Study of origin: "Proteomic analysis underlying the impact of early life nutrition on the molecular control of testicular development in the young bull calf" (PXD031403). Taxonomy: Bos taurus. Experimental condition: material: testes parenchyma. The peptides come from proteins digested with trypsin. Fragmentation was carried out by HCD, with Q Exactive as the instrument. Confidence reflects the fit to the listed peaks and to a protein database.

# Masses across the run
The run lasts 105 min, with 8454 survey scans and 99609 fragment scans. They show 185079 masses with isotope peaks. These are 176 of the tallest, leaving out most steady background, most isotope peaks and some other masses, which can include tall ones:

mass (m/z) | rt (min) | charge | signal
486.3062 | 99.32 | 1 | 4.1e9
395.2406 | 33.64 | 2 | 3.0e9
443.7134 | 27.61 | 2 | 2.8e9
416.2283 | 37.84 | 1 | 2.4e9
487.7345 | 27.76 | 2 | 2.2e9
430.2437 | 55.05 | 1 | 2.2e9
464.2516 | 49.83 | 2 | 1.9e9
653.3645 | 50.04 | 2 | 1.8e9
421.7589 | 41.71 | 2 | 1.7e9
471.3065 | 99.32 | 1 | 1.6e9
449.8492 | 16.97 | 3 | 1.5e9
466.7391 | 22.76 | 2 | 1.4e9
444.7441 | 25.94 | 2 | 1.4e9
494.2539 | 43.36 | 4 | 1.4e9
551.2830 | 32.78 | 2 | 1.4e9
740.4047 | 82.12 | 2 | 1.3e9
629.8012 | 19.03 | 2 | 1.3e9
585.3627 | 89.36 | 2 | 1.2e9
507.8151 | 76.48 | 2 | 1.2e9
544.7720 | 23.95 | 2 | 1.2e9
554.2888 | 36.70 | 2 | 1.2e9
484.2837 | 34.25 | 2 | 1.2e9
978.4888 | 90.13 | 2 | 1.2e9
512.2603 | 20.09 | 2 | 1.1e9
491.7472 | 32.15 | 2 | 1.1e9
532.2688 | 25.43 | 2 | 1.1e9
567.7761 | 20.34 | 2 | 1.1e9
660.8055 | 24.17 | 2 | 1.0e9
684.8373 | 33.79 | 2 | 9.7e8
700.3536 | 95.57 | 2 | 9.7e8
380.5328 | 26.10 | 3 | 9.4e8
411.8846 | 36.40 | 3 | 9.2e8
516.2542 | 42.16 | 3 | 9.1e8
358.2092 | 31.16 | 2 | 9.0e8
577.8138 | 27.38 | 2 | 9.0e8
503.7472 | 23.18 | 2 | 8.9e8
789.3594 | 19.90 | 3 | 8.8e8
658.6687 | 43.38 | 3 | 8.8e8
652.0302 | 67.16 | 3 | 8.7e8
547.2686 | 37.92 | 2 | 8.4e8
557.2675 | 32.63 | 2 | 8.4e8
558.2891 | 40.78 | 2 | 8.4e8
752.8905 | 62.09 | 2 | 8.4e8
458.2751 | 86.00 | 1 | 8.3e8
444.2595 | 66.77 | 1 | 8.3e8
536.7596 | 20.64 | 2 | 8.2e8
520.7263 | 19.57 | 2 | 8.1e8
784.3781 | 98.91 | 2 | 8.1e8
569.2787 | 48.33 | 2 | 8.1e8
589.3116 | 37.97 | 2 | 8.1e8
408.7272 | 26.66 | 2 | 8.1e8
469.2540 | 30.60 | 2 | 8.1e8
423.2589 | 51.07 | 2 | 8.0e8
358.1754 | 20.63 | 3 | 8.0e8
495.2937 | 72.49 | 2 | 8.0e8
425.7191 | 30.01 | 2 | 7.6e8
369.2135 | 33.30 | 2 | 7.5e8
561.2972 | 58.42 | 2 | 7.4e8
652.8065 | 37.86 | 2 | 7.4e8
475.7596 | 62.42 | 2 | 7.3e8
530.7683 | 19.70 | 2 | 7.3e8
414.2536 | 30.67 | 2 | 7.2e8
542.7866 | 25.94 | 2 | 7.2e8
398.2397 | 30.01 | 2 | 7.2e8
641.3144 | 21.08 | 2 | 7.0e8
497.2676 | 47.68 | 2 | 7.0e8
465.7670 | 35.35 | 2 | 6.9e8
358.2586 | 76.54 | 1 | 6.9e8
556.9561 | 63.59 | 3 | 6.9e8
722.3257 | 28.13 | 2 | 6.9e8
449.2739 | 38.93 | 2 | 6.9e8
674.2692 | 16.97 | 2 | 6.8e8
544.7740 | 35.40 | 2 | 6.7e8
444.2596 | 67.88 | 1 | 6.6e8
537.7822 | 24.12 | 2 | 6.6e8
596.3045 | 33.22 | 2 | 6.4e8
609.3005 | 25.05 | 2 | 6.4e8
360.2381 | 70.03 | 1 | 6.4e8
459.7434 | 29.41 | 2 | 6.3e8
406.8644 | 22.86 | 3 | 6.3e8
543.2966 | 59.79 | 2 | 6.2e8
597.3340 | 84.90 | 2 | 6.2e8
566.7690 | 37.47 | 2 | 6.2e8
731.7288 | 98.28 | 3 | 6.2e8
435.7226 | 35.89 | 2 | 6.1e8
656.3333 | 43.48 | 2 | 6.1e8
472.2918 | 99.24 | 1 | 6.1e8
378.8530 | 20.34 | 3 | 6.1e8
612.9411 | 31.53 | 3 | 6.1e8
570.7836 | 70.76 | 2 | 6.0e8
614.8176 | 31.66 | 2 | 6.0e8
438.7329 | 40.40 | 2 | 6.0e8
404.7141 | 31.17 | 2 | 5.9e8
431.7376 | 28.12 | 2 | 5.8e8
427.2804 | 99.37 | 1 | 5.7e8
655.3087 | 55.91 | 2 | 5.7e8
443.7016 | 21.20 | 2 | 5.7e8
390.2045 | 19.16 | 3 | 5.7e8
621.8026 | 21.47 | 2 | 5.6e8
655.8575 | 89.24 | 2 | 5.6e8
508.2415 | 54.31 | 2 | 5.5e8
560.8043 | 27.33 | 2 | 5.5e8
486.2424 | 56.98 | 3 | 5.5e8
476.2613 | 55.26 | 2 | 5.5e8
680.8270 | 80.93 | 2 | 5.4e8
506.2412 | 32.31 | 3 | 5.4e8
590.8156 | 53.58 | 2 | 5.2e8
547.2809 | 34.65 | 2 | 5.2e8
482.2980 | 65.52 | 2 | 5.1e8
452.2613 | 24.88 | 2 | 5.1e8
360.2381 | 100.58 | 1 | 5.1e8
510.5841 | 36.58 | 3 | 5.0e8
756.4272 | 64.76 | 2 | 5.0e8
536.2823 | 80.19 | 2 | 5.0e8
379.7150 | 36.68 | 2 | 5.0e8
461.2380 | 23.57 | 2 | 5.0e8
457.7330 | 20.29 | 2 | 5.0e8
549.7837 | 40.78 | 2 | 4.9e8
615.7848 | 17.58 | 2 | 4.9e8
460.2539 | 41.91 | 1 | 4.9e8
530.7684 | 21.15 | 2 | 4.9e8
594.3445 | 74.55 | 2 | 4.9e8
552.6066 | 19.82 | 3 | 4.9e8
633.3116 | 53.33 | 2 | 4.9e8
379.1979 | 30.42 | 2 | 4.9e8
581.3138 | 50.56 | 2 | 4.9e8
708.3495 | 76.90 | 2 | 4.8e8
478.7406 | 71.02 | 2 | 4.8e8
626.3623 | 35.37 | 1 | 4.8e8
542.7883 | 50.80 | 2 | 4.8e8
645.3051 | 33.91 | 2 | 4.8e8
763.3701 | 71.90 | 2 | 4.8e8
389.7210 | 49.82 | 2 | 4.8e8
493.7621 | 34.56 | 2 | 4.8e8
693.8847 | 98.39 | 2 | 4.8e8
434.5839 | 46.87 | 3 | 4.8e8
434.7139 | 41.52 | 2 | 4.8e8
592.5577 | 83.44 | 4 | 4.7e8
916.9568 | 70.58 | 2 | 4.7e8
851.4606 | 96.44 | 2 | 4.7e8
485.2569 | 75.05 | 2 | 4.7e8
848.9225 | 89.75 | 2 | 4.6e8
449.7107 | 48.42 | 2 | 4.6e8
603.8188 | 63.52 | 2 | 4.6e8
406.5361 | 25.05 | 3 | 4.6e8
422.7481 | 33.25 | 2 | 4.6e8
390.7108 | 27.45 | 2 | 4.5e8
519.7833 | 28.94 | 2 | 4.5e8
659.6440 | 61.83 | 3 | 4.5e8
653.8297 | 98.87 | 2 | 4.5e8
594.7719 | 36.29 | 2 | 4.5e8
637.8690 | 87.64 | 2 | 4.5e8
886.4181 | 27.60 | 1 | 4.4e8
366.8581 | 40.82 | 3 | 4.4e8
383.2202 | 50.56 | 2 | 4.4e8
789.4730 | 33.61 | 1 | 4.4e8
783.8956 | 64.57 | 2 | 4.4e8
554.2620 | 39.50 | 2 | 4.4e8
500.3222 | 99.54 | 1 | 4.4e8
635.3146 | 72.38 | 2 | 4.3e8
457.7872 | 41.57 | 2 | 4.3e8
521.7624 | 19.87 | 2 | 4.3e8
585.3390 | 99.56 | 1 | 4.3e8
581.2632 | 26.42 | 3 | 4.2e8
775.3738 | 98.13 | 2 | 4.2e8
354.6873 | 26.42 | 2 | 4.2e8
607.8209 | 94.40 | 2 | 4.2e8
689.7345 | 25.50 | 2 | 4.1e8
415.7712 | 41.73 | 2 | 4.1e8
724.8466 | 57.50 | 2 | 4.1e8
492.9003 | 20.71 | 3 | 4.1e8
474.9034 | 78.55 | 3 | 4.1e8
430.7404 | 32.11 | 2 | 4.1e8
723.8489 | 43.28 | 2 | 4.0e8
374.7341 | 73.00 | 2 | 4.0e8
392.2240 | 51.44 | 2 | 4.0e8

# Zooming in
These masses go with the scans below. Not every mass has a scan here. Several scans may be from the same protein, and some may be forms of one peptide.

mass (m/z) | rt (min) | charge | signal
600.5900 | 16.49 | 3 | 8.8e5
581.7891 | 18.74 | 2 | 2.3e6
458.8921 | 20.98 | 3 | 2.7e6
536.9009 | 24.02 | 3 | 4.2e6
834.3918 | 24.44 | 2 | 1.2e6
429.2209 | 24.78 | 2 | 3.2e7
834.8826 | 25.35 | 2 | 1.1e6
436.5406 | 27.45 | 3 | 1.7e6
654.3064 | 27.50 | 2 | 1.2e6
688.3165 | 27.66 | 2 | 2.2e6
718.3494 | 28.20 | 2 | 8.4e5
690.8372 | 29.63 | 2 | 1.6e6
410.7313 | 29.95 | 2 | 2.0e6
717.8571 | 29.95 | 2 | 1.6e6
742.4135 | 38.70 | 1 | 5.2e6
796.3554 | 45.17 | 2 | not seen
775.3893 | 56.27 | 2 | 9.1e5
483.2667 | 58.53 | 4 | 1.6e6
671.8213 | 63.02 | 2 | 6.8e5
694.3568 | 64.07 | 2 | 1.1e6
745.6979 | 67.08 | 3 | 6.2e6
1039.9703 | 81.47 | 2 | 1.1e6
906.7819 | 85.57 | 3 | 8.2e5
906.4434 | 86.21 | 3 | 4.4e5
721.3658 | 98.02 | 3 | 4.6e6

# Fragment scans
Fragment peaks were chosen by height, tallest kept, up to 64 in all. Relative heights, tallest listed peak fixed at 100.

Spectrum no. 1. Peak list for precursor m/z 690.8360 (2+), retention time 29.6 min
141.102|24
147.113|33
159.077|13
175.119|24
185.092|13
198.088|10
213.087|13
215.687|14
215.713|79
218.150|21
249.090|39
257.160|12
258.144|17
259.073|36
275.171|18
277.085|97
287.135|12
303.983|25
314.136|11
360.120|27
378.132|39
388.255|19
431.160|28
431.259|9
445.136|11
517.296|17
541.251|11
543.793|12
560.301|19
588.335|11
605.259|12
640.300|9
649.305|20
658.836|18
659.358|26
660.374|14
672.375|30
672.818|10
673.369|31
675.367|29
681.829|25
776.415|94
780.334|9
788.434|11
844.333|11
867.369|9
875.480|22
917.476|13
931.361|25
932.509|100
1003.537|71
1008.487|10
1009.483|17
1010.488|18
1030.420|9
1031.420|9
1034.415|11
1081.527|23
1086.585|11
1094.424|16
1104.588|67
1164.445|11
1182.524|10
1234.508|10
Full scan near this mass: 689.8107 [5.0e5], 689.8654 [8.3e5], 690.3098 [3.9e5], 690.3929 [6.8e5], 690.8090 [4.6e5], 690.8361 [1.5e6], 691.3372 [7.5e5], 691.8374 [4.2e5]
Putative IDs: {"M[+15.9949]ETAGVTSAEIQK": "99%"}
Source protein: Complement component 8, alpha polypeptide (C8A, Q2KIH5)
Peak annotations: 147.11 is y1+ | 159.08 is internal SA | 213.09 is b2-CH4SO+ | 249.09 is a2+ | 257.16 is y2-H2O+ | 258.14 is y2-NH3+ | 259.07 is b2-H2O+ | 275.17 is y2+ | 277.09 is b2+ | 314.14 is b3-CH4SO+ | 360.12 is b3-H2O+ | 378.13 is b3+ | 388.26 is y3+ | 431.16 is b4-H2O+ | 517.30 is y4+ | 543.79 is y11-H2O++ | 588.34 is y5+ | 605.26 is b6+ | 658.84 is precursor-CH4SO++ | 675.37 is y6+ | 681.83 is precursor-H2O++ | 776.42 is y7+ | 875.48 is y8+ | 932.51 is y9+ | 1003.54 is y10+ | 1086.59 is y11-H2O+ | 1104.59 is y11+

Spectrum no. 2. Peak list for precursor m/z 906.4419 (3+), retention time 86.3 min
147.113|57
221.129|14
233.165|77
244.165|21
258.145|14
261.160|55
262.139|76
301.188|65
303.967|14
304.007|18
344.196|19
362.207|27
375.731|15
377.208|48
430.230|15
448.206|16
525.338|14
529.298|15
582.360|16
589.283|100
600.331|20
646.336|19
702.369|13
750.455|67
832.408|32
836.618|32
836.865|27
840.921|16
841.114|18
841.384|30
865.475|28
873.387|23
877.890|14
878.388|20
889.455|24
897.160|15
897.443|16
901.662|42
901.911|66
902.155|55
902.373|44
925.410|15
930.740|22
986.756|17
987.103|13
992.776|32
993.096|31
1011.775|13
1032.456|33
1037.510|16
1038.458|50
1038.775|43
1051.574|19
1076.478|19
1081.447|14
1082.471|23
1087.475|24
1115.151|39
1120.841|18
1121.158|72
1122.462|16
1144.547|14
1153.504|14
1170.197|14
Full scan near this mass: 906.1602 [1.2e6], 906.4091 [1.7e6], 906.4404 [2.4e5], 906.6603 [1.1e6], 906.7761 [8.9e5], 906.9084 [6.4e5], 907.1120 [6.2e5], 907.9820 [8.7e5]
Putative IDs: {"TEFTQGM[+15.9949]ILPTMNGESVDPAGPPALK": "85%", "other": "15%"}
Source protein: Activator of 90 kDa heat shock protein ATPase homolog 1 (AHSA1, Q3T0G3)
Peak annotations: 147.11 is y1+ | 375.73 is y8++ | 525.34 is y5+ | 582.36 is y6+ | 750.46 is y8+ | 832.41 is y17-NH3++ | 840.92 is y17++ | 865.48 is y9+ | 897.44 is y18++ | 1037.51 is b9+ | 1051.57 is y11+

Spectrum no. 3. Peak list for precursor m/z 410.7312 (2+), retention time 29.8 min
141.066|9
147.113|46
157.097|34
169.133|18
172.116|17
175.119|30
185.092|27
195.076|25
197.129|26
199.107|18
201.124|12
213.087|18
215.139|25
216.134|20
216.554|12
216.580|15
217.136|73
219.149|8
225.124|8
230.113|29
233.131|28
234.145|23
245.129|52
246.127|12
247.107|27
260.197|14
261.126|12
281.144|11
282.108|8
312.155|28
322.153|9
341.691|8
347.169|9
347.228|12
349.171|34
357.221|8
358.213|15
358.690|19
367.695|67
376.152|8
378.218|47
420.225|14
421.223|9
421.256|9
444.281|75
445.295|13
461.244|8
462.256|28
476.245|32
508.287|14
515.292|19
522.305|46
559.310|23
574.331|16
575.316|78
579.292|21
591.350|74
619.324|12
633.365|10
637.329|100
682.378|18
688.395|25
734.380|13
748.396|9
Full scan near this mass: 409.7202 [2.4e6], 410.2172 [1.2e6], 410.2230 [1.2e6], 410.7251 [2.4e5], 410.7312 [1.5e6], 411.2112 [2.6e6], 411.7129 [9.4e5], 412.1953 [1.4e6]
Putative IDs: {"TQPFISK": "55%", "other": "45%"}
Source protein: Signal recognition particle subunit SRP54 (SRP54, Q2T9U1), if the peptide is right
Peak annotations: 147.11 is y1+ | 213.09 is b2-NH3+ | 216.13 is y2-H2O+ | 230.11 is b2+ | 234.15 is y2+ | 347.23 is y3+ | 591.35 is y5+

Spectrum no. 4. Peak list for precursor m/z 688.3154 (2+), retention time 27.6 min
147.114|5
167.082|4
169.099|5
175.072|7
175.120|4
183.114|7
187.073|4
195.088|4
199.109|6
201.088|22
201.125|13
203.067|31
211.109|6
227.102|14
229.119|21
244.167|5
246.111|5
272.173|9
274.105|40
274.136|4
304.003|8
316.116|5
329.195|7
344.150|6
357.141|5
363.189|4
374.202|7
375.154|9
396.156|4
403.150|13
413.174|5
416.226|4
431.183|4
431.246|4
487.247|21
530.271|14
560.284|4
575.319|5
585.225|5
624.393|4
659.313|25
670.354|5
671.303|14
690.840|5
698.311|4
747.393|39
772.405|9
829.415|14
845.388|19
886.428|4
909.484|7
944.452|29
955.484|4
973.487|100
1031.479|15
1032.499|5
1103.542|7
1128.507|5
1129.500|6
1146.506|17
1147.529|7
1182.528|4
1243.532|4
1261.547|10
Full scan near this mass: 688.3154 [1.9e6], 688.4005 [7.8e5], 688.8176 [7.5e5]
Putative IDs: {"SDAEPEPSSLSEK": "99%"}
Source protein: Signal-induced proliferation-associated protein 1 (SIPA1, A0AAA9TDI5)
Peak annotations: 147.11 is y1+ | 175.07 is a2+ | 203.07 is b2+ | 246.11 is a3+ | 274.11 is b3+ | 316.12 is internal DAE | 363.19 is y3+ | 374.20 is y7++ | 375.15 is a4+ | 403.15 is b4+ | 487.25 is y9++ | 747.39 is y7+ | 955.48 is y9-H2O+ | 973.49 is y9+

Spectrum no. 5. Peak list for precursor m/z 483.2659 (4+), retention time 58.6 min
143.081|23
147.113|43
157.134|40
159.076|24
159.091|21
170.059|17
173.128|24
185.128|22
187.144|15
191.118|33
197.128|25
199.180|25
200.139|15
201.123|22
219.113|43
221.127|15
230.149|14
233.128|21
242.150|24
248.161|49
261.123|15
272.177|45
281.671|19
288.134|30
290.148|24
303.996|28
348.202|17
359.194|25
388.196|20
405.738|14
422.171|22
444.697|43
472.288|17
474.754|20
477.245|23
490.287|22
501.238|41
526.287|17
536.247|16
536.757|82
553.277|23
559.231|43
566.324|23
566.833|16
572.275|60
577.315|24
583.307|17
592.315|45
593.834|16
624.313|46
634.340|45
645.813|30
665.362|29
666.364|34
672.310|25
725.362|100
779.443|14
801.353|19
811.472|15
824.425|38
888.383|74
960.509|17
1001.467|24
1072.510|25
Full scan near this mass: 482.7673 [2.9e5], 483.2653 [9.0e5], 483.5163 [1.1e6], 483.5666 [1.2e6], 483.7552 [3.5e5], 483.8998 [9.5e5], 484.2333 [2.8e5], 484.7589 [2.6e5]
Putative IDs: {"PIHEILQHTNLGSLETK": "99%"}
Source protein: Complement component 8, alpha polypeptide (C8A, Q2KIH5)
Peak annotations: 147.11 is y1+ | 230.15 is y2-H2O+ | 248.16 is y2+ | 348.20 is b3+ | 359.19 is y3-H2O+ | 477.25 is b4+ | 490.29 is y4+ | 526.29 is b9-H2O++ | 577.32 is y5+ | 583.31 is b10-H2O++ | 592.32 is b10++ | 634.34 is y6+

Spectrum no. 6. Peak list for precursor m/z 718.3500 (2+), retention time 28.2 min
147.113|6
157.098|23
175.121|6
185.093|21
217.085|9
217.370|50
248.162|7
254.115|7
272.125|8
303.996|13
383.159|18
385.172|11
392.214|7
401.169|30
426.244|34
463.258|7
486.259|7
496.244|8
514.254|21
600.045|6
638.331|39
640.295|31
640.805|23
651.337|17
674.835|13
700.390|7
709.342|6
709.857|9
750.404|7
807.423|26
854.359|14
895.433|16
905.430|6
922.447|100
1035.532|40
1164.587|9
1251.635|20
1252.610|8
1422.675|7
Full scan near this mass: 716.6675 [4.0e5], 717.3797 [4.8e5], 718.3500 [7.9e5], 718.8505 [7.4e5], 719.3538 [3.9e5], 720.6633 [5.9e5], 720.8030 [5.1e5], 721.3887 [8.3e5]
Putative IDs: {"SPSELN[+0.9840]GVSTASSAK": "99%"}
Source protein: SH3 domain containing GRB2 like 3, endophilin A3 (SH3GL3, A0AAA9SU57)
Peak annotations: 147.11 is y1+ | 157.10 is a2+ | 185.09 is b2+ | 217.09 is internal SE | 254.12 is b3-H2O+ | 272.13 is b3+ | 383.16 is b4-H2O+ | 392.21 is y4+ | 401.17 is b4+ | 463.26 is y5+ | 486.26 is a5+ | 496.24 is b5-H2O+ | 514.25 is b5+ | 651.34 is y7+ | 674.84 is y14++ | 709.34 is precursor-H2O++ | 750.40 is y8+ | 807.42 is y9+ | 905.43 is y10-NH3+ | 922.45 is y10+ | 1035.53 is y11+ | 1164.59 is y12+

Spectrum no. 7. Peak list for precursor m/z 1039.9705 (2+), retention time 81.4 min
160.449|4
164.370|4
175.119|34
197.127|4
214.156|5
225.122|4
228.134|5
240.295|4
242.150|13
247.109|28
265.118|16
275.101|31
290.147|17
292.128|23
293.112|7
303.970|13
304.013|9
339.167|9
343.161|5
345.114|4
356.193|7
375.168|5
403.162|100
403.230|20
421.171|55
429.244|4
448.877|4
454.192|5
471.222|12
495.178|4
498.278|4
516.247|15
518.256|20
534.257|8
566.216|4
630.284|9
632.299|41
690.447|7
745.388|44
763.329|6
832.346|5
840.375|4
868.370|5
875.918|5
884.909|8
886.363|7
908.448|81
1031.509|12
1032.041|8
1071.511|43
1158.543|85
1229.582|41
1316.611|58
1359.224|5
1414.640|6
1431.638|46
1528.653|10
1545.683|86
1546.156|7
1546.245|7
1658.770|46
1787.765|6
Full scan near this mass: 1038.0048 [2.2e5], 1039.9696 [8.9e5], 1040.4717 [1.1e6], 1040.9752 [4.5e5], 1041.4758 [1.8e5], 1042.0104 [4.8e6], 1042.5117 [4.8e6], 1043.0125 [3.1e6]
Putative IDs: {"EYQLNDSASYYLNDLDR": "99%"}
Source protein: a variant or close relative of Guanine nucleotide-binding protein G(i) subunit alpha-2 (GNAI2, F6RQC9)
Peak annotations: 175.12 is y1+ | 214.16 is internal QL-CO | 228.13 is internal LN | 242.15 is internal QL | 265.12 is a2+ | 275.10 is b2-H2O+ | 290.15 is y2+ | 292.13 is internal YQ | 293.11 is b2+ | 343.16 is internal LND | 356.19 is internal QLN | 403.16 is b3-H2O+ | 403.23 is y3+ | 421.17 is b3+ | 471.22 is internal QLND | 516.25 is b4-H2O+ | 518.26 is y4+ | 534.26 is b4+ | 630.28 is b5-H2O+ | 632.30 is y5+ | 745.39 is y6+ | 763.33 is b6+ | 832.35 is b7-H2O+ | 884.91 is y15-H2O++ | 908.45 is y7+ | 1071.51 is y8+ | 1158.54 is y9+ | 1229.58 is y10+ | 1316.61 is y11+ | 1431.64 is y12+ | 1528.65 is y13-NH3+ | 1545.68 is y13+ | 1658.77 is y14+

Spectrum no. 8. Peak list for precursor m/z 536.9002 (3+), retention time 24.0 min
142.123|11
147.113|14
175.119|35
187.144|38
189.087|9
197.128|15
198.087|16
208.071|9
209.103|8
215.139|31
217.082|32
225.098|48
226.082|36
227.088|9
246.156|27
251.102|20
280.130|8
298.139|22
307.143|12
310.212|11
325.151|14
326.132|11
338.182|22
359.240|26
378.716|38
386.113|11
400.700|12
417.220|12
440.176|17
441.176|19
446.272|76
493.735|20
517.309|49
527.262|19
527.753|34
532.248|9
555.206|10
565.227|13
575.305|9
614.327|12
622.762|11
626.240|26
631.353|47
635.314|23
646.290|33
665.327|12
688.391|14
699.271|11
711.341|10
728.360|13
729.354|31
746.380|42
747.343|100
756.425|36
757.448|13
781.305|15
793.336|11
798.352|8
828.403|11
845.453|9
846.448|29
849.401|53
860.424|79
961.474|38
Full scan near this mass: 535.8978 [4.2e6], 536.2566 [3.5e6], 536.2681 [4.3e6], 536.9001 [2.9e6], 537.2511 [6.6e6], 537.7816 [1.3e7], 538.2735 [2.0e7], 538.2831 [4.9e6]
Putative IDs: {"IIHEDGYSEEEC[+57.0215]K": "90%"}
Source protein: a variant or close relative of Guanine nucleotide-binding protein G(i) subunit alpha-2 (GNAI2, F6RQC9)
Peak annotations: 147.11 is y1+ | 307.14 is y2+ | 565.23 is y4+ | 665.33 is b6+ | 781.31 is y6+

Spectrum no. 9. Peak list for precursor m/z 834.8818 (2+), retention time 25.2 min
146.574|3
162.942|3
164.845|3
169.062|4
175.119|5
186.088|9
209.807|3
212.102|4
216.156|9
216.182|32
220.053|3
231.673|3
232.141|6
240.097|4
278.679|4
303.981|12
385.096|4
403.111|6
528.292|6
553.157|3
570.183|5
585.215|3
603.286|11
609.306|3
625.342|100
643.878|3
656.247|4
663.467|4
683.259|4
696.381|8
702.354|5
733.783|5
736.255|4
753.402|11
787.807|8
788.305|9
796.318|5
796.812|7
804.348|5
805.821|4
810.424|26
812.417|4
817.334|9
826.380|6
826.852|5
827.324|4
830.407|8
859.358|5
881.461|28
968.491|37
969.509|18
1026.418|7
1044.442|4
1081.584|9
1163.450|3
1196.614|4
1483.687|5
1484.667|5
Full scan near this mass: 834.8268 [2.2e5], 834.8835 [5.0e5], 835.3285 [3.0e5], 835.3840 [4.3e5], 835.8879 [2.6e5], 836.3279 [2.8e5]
Putative IDs: {"GQN[+0.9840]GDDLSAGGAPPQQR": "95%"}
Source protein: Protein HEXIM1 (HEXIM1, Q0X0C4)
Peak annotations: 169.06 is b2-NH3+ | 175.12 is y1+ | 186.09 is b2+ | 403.11 is internal N[+0.9840]GDD | 528.29 is y4+ | 570.18 is b6-H2O+ | 625.34 is y5+ | 683.26 is b7-H2O+ | 696.38 is y6+ | 753.40 is y7+ | 788.31 is b8+ | 810.42 is y8+ | 826.38 is precursor-NH3++ | 859.36 is b9+ | 881.46 is y9+ | 968.49 is y10+ | 1026.42 is b12-H2O+ | 1044.44 is b12+ | 1081.58 is y11+ | 1196.61 is y12+ | 1483.69 is y15+

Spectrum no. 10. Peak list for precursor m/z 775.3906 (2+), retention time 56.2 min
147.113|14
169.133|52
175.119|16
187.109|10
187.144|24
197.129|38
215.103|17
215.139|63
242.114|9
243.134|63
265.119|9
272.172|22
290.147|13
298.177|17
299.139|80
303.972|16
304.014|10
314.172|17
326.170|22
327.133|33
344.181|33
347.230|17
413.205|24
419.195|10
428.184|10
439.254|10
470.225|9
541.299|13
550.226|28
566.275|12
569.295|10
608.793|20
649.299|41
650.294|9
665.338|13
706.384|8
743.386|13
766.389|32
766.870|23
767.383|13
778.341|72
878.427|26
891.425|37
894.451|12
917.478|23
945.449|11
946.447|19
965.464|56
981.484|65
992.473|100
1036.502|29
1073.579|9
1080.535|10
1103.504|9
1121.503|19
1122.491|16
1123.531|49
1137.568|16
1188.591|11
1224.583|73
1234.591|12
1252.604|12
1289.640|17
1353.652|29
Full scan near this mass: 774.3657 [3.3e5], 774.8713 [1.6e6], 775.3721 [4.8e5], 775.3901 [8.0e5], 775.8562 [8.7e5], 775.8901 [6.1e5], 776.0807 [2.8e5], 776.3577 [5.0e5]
Putative IDs: no peptide assigned
A peptide near this m/z would explain some peaks: YYTSASGDEMVSLK [z=2] - 147.11 is y1+ | 327.13 is b2+ | 347.23 is y3+ | 428.18 is b3+ | 706.38 is y6+ | 878.43 is y8+ | 965.46 is y9+ | 1036.50 is y10+ | 1123.53 is y11+ | 1224.58 is y12+

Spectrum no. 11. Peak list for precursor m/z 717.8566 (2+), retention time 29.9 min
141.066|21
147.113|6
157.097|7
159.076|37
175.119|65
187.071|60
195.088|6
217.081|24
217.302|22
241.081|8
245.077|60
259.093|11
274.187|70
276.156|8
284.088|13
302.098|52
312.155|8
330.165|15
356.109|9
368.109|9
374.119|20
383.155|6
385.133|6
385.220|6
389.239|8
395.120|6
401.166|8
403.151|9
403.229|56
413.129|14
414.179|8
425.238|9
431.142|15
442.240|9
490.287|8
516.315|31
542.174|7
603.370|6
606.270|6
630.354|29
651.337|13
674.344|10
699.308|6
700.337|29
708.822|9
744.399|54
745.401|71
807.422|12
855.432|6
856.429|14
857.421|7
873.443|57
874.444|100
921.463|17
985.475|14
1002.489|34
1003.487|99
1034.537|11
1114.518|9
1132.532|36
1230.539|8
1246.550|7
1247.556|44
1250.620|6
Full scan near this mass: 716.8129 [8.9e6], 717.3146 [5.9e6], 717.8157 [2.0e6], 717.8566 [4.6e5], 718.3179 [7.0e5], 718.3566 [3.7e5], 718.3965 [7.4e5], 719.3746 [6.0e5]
Relative to scan 6, the neutral mass is about 0.99 Da lighter. Shared peaks include scan 6's b4+, y1+, y7+ and y9+. Shifted by that mass, divided by the ion's charge: scan 6's y10+ to 921.46, y11+ to 1034.54, y14++ to 674.34.
Putative IDs: {"SPSELNGVSTASSAK": "90%"}
Source protein: SH3 domain containing GRB2 like 3, endophilin A3 (SH3GL3, A0AAA9SU57)
Peak annotations: 147.11 is y1+ | 157.10 is a2+ | 383.16 is b4-H2O+ | 401.17 is b4+ | 651.34 is y7+ | 674.34 is y14++ | 807.42 is y9+ | 921.46 is y10+ | 1034.54 is y11+ | 1250.62 is y13+

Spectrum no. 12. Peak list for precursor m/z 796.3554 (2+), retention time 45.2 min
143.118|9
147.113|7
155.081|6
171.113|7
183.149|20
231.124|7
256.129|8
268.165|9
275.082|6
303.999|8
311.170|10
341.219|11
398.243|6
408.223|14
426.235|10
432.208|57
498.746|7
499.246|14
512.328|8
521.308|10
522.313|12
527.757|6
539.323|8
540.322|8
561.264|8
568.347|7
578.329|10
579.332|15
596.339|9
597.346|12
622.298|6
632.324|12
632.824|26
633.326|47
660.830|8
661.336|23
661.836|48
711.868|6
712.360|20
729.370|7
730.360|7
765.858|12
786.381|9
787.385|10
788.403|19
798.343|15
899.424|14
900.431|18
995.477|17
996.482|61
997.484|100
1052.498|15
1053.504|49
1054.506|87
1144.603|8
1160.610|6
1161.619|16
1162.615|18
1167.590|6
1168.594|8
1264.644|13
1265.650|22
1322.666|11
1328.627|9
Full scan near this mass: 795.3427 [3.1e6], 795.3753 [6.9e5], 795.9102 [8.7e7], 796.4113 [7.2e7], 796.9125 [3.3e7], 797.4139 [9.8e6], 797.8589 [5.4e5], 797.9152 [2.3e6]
Putative IDs: not identified

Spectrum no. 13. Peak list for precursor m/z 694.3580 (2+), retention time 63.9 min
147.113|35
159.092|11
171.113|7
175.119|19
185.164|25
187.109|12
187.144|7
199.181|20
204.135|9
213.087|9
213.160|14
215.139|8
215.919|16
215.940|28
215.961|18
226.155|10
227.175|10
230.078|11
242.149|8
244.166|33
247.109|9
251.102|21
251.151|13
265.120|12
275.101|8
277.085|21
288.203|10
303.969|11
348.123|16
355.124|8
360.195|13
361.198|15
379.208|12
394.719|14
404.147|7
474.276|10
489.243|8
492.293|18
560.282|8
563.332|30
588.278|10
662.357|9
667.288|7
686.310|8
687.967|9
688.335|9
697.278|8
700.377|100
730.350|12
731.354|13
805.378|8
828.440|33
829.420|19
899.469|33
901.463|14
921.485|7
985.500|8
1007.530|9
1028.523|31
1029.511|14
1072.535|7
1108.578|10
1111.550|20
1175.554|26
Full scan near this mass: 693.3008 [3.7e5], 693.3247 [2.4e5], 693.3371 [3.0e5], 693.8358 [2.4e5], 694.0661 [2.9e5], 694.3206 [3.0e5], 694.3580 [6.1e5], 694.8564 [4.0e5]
Putative IDs: {"LVM[+15.9949]EAQPEWLR": "99%"}
Source protein: BICD cargo adaptor 2 (BICD2, G3N3P0)
Peak annotations: 159.09 is imm W | 175.12 is y1+ | 185.16 is a2+ | 213.16 is b2+ | 288.20 is y2+ | 348.12 is internal M[+15.9949]EA | 360.20 is b3+ | 474.28 is y3+ | 489.24 is b4+ | 560.28 is b5+ | 588.28 is y9++ | 662.36 is precursor-CH4SO++ | 688.34 is b6+ | 700.38 is y5+ | 828.44 is y6+ | 899.47 is y7+ | 1028.52 is y8+ | 1111.55 is y9-CH4SO+ | 1175.55 is y9+

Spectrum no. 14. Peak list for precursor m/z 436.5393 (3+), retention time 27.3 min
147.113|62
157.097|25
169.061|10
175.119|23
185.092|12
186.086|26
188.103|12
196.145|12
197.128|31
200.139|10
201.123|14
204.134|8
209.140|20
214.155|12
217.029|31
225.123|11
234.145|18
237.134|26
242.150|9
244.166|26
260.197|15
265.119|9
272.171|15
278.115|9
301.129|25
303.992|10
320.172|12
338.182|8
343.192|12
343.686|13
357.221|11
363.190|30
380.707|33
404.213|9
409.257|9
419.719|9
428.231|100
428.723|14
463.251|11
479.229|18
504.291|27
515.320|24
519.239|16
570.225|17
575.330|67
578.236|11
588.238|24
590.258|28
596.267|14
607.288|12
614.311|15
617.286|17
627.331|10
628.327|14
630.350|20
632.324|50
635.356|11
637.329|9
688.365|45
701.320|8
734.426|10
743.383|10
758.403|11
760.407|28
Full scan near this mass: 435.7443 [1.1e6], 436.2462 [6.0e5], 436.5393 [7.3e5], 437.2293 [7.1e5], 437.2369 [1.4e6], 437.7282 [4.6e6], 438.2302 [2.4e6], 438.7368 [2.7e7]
Putative IDs: {"YHAESLQNMSK": "99%"}
Source protein: Protein HEXIM1 (HEXIM1, Q0X0C4)
Peak annotations: 147.11 is y1+ | 234.15 is y2+ | 301.13 is b2+ | 479.23 is y4+ | 570.23 is b5-H2O+ | 588.24 is b5+ | 590.26 is y5-NH3+ | 607.29 is y5+ | 701.32 is b6+

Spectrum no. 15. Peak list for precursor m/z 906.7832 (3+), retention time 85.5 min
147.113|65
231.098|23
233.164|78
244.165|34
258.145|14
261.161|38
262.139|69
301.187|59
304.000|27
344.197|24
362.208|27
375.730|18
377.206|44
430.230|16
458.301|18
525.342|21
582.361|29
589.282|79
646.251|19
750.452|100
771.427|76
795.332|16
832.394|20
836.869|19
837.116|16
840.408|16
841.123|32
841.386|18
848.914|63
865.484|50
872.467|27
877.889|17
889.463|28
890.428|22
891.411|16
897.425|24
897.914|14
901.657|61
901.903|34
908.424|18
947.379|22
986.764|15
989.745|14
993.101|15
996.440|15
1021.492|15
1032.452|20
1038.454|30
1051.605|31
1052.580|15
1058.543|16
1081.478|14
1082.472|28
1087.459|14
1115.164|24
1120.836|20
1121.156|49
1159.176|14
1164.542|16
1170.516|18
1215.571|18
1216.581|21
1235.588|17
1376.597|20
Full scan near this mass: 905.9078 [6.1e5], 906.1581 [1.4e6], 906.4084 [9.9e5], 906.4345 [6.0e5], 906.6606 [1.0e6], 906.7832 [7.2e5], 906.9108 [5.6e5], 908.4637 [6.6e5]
Putative IDs: {"TEFTQGMILPTM[+15.9949]NGESVDPAGPPALK at M+1": "65%", "TEFTQGMILP[+15.9949]TMNGESVDPAGPPALK at M+1": "20%"}
The peaks do not settle the modification site.
Source protein: Activator of 90 kDa heat shock protein ATPase homolog 1 (AHSA1, Q3T0G3)
Peak annotations, assuming the first: 147.11 is y1+ | 231.10 is b2+ | 375.73 is y8++ | 525.34 is y5+ | 582.36 is y6+ | 646.25 is internal PTM[+15.9949]NGE | 750.45 is y8+ | 795.33 is b7+ | 840.41 is y17-NH3++ | 848.91 is y17++ | 865.48 is y9+ | 908.42 is b8+ | 1021.49 is b9+ | 1235.59 is y24-NH3++

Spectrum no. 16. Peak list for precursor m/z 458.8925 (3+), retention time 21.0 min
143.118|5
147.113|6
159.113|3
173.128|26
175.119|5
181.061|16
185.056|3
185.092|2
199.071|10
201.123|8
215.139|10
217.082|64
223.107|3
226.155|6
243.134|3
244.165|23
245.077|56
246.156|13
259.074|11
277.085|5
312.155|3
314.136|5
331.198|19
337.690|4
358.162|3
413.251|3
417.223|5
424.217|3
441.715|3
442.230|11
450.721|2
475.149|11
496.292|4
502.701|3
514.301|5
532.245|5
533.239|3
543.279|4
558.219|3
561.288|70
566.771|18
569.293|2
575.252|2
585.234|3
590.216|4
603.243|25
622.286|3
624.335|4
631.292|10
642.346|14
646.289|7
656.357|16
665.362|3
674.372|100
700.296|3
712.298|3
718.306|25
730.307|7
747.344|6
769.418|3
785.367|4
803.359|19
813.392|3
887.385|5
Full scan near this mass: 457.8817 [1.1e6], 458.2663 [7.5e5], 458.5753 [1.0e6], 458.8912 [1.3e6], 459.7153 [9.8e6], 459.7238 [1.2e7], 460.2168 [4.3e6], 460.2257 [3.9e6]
Putative IDs: {"LESQRLDGDDAR": "90%"}
Source protein: Protein HEXIM1 (HEXIM1, Q0X0C4)
Peak annotations: 175.12 is y1+ | 215.14 is a2+ | 243.13 is b2+ | 246.16 is y2+ | 312.16 is b3-H2O+ | 441.72 is b8-NH3++ | 566.77 is y10++ | 622.29 is y11-H2O++ | 631.29 is y11++
Further peaks fit a co-eluting peptide: DELTESPK [z=2] - 147.11 is y1+ | 244.17 is y2+ | 245.08 is b2+ | 331.20 is y3+ | 358.16 is b3+ | 561.29 is y5+ | 674.37 is y6+

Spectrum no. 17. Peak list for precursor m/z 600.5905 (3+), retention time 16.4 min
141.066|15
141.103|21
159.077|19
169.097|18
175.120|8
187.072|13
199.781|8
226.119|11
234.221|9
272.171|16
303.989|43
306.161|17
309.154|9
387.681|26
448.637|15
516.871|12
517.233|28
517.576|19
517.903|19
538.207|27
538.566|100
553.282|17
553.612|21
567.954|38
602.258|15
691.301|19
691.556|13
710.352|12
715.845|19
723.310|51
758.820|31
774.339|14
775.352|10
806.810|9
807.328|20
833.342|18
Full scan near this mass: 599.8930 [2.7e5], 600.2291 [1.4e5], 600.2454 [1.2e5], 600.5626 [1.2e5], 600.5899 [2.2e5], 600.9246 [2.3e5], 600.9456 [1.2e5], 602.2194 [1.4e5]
Putative IDs: {"ADPAGGQGGQQGGHM[+15.9949]EMR": "80%", "ADPAGGQGGQQGGHMEM[+15.9949]R": "10%"}
The peaks do not settle the modification site.
Source protein: Solute carrier family 38 member 10 (SLC38A10, A0A3Q1LQW5)
Peak annotations, assuming the first: 159.08 is a2+ | 175.12 is y1+ | 187.07 is b2+ | 226.12 is internal PAG | 306.16 is y2+ | 602.26 is y11++ | 723.31 is y14++ | 758.82 is y15++ | 833.34 is y7+

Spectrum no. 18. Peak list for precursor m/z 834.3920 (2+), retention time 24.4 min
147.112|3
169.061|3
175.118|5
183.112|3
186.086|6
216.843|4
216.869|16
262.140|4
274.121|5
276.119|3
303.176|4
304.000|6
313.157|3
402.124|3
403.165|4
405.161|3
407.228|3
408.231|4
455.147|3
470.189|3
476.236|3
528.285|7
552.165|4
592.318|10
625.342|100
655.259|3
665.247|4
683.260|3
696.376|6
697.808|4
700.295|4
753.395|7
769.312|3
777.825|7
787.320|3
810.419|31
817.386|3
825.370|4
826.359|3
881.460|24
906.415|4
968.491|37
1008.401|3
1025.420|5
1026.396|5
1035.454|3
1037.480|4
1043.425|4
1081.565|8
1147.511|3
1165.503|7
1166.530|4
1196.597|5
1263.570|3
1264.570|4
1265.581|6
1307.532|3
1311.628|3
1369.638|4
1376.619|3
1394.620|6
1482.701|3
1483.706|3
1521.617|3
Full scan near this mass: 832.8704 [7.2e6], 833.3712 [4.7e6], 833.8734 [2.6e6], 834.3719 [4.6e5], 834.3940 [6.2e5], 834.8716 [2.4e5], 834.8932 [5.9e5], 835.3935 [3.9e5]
Relative to scan 9, the neutral mass is about 0.98 Da lighter. Recurring here: that scan's y5+, y6+, y7+, y8+, y9+, y10+, y11+ and y12+. Moved by the same mass: that scan's b8+ to 787.32, y15+ to 1482.70.
Putative IDs: {"GQNGDDLSAGGAPPQQR": "99%"}
Source protein: Protein HEXIM1 (HEXIM1, Q0X0C4)
Peak annotations: 169.06 is b2-NH3+ | 175.12 is y1+ | 186.09 is b2+ | 303.18 is y2+ | 402.12 is internal NGDD | 455.15 is b5-NH3+ | 476.24 is y10-NH3++ | 528.29 is y4+ | 625.34 is y5+ | 683.26 is b7-NH3+ | 696.38 is y6+ | 700.30 is b7+ | 753.40 is y7+ | 769.31 is b8-H2O+ | 787.32 is b8+ | 810.42 is y8+ | 825.37 is precursor-H2O++ | 881.46 is y9+ | 968.49 is y10+ | 1025.42 is b12-H2O+ | 1026.40 is b12-NH3+ | 1043.43 is b12+ | 1081.57 is y11+ | 1196.60 is y12+ | 1311.63 is y13+ | 1482.70 is y15+ | 1483.71 is y15+ isotope

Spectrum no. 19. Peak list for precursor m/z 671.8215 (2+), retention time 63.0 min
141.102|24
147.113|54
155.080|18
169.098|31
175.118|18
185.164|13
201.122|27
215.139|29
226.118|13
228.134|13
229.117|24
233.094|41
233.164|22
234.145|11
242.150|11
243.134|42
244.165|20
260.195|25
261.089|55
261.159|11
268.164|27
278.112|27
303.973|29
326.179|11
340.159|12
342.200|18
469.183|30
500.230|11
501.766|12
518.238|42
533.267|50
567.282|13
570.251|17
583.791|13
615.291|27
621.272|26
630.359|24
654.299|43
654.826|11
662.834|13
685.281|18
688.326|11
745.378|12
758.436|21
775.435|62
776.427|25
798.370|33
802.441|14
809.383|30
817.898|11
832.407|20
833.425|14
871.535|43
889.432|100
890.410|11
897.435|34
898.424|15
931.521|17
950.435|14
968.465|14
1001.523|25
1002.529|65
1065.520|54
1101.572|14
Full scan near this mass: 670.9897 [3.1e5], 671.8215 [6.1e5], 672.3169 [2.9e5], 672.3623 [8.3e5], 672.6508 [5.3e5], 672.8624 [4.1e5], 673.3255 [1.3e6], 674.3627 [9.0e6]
Putative IDs: {"YNPAVIDFEM[+15.9949]K": "99%"}
Source protein: Complement component 8, alpha polypeptide (C8A, Q2KIH5)
Peak annotations: 147.11 is y1+ | 261.09 is b2-NH3+ | 268.16 is internal PAV | 278.11 is b2+ | 533.27 is y9++ | 570.25 is y4+ | 685.28 is y5+ | 798.37 is y6+ | 897.44 is y7+ | 968.47 is y8+ | 1001.52 is y9-CH4SO+ | 1065.52 is y9+

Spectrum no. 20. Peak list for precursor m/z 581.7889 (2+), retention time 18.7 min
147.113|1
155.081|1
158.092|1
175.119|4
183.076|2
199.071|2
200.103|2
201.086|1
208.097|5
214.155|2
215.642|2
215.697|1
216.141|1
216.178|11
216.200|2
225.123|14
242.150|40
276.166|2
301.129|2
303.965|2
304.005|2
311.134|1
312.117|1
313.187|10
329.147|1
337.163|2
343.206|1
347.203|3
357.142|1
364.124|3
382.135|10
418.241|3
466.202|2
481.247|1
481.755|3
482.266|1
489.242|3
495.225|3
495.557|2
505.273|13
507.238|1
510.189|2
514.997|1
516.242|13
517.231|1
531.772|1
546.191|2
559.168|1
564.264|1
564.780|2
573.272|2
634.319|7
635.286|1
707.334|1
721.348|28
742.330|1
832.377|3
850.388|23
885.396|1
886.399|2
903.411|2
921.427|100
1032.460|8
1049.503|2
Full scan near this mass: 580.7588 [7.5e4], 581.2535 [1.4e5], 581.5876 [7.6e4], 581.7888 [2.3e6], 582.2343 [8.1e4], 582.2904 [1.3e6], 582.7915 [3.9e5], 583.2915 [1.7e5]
Putative IDs: {"LQAESESAATR": "99%"}
Source protein: Signal-induced proliferation-associated protein 1 (SIPA1, A0AAA9TDI5)
Peak annotations: 158.09 is y1-NH3+ | 175.12 is y1+ | 183.08 is internal AE-H2O | 200.10 is internal QA | 201.09 is internal AE | 214.16 is a2+ | 225.12 is b2-NH3+ | 242.15 is b2+ | 276.17 is y2+ | 311.13 is internal QAE-H2O | 313.19 is b3+ | 329.15 is internal QAE | 347.20 is y3+ | 418.24 is y4+ | 505.27 is y5+ | 516.24 is y10-H2O++ | 573.27 is precursor-NH3++ | 634.32 is y6+ | 721.35 is y7+ | 832.38 is y8-H2O+ | 850.39 is y8+ | 903.41 is y9-H2O+ | 921.43 is y9+ | 1032.46 is y10-NH3+

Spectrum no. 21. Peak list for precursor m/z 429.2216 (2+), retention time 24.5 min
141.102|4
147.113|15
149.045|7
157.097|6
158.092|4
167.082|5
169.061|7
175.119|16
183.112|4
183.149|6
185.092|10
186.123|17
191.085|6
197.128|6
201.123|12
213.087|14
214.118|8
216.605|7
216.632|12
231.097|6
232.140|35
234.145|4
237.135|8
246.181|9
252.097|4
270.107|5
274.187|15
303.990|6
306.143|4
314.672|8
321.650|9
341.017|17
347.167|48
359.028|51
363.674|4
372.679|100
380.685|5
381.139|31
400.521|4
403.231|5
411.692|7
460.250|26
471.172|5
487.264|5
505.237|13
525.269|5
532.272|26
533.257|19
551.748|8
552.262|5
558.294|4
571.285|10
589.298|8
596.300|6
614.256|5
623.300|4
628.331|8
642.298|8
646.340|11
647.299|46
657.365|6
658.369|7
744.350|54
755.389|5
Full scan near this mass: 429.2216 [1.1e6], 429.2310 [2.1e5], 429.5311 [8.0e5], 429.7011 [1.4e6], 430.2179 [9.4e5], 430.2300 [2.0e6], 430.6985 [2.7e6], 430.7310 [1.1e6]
Putative IDs: {"IPDEEVR": "99%"}
Source protein: SH3 domain containing GRB2 like 3, endophilin A3 (SH3GL3, A0AAA9SU57)
Peak annotations: 158.09 is y1-NH3+ | 175.12 is y1+ | 183.15 is a2+ | 274.19 is y2+ | 363.67 is y6-H2O++ | 372.68 is y6++ | 403.23 is y3+ | 471.17 is internal PDEE | 532.27 is y4+ | 647.30 is y5+ | 744.35 is y6+

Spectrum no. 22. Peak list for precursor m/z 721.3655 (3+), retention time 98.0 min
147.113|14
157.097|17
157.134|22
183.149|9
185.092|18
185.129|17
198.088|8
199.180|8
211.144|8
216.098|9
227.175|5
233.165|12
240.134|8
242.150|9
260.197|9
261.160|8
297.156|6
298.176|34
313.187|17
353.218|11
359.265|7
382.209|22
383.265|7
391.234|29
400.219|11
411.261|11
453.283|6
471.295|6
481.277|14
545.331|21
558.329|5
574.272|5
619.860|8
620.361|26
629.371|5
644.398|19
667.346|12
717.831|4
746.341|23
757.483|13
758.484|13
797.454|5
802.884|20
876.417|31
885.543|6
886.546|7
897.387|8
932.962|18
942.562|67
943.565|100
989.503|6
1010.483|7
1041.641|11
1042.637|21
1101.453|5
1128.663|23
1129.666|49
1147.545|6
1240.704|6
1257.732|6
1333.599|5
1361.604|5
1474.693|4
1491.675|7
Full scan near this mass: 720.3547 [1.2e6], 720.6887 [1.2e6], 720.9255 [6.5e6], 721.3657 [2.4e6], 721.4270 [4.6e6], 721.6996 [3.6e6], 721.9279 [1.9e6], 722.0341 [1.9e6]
Putative IDs: {"SPIIFIGTGEHIDDFEPFK": "99%"}
Source protein: Signal recognition particle subunit SRP54 (SRP54, Q2T9U1)
Peak annotations: 147.11 is y1+ | 157.10 is a2+ | 185.09 is b2+ | 198.09 is internal GTG-H2O | 216.10 is internal GTG | 298.18 is b3+ | 383.27 is a4+ | 391.23 is y3+ | 411.26 is b4+ | 471.30 is internal PIIF | 558.33 is b5+ | 574.27 is y9++ | 667.35 is y5+ | 717.83 is y12++ | 746.34 is y13++ | 802.88 is y14++ | 876.42 is y15++ | 932.96 is y16++ | 989.50 is y17++ | 1010.48 is y8+ | 1147.55 is y9+ | 1333.60 is y11+ | 1491.68 is y13+
Further peaks fit a co-eluting peptide: ALQSVGQIVGEVLK [z=2] - 185.13 is b2+ | 260.20 is y2+ | 313.19 is b3+ | 359.27 is y3+ | 400.22 is b4+ | 545.33 is y5+ | 644.40 is y6+ | 757.48 is y7+ | 797.45 is b8+ | 885.54 is y8+ | 942.56 is y9+ | 1128.66 is y11+

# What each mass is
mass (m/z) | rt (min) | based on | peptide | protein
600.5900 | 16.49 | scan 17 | ADPAGGQGGQQGGHM[+15.9949]EMR (site uncertain) | SLC38A10
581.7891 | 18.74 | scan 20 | LQAESESAATR | SIPA1
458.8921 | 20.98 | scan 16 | LESQRLDGDDAR | HEXIM1
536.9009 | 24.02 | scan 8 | IIHEDGYSEEEC[+57.0215]K | a variant or close relative of GNAI2
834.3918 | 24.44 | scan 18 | GQNGDDLSAGGAPPQQR | HEXIM1
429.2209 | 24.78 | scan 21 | IPDEEVR | SH3GL3
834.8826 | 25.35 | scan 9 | GQN[+0.9840]GDDLSAGGAPPQQR | HEXIM1
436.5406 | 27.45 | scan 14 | YHAESLQNMSK | HEXIM1
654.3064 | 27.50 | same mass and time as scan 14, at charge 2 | YHAESLQNMSK | HEXIM1
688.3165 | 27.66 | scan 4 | SDAEPEPSSLSEK | SIPA1
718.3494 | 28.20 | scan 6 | SPSELN[+0.9840]GVSTASSAK | SH3GL3
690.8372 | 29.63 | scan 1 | M[+15.9949]ETAGVTSAEIQK | C8A
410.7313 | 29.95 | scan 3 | TQPFISK (uncertain) | SRP54, if the peptide is right
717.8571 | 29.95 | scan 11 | SPSELNGVSTASSAK | SH3GL3
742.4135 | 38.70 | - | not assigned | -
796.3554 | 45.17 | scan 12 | not assigned | -
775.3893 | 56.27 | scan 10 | not assigned | -
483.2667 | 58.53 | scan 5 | PIHEILQHTNLGSLETK | C8A
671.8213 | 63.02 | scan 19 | YNPAVIDFEM[+15.9949]K | C8A
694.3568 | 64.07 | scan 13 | LVM[+15.9949]EAQPEWLR | BICD2
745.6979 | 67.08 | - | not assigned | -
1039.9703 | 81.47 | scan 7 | EYQLNDSASYYLNDLDR | a variant or close relative of GNAI2
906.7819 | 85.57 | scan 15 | TEFTQGMILPTM[+15.9949]NGESVDPAGPPALK at M+1 (site uncertain) | AHSA1
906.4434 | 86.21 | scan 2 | TEFTQGM[+15.9949]ILPTMNGESVDPAGPPALK | AHSA1
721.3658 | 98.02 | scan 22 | SPIIFIGTGEHIDDFEPFK | SRP54

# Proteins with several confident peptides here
- Scans 1, 5 and 19: 3 peptides of Complement component 8, alpha polypeptide (C8A, Q2KIH5). These scans cover residues 365-377 and 457-484 of its 589 residues.
- Scans 4 and 20: 2 peptides of Signal-induced proliferation-associated protein 1 (SIPA1, A0AAA9TDI5). These scans cover residues 1005-1017 and 1056-1066 of its 1082 residues.
- Scans 6, 11 and 21: 2 peptides of SH3 domain containing GRB2 like 3, endophilin A3 (SH3GL3, A0AAA9SU57). These scans cover residues 271-277 and 356-370 of its 440 residues.
- Scans 7 and 8: 2 peptides of Guanine nucleotide-binding protein G(i) subunit alpha-2 (GNAI2, F6RQC9) or of its close relatives.
- Scans 9, 14, 16 and 18: 3 peptides of Protein HEXIM1 (HEXIM1, Q0X0C4). These scans cover residues 91-107, 235-245 and 271-282 of its 320 residues.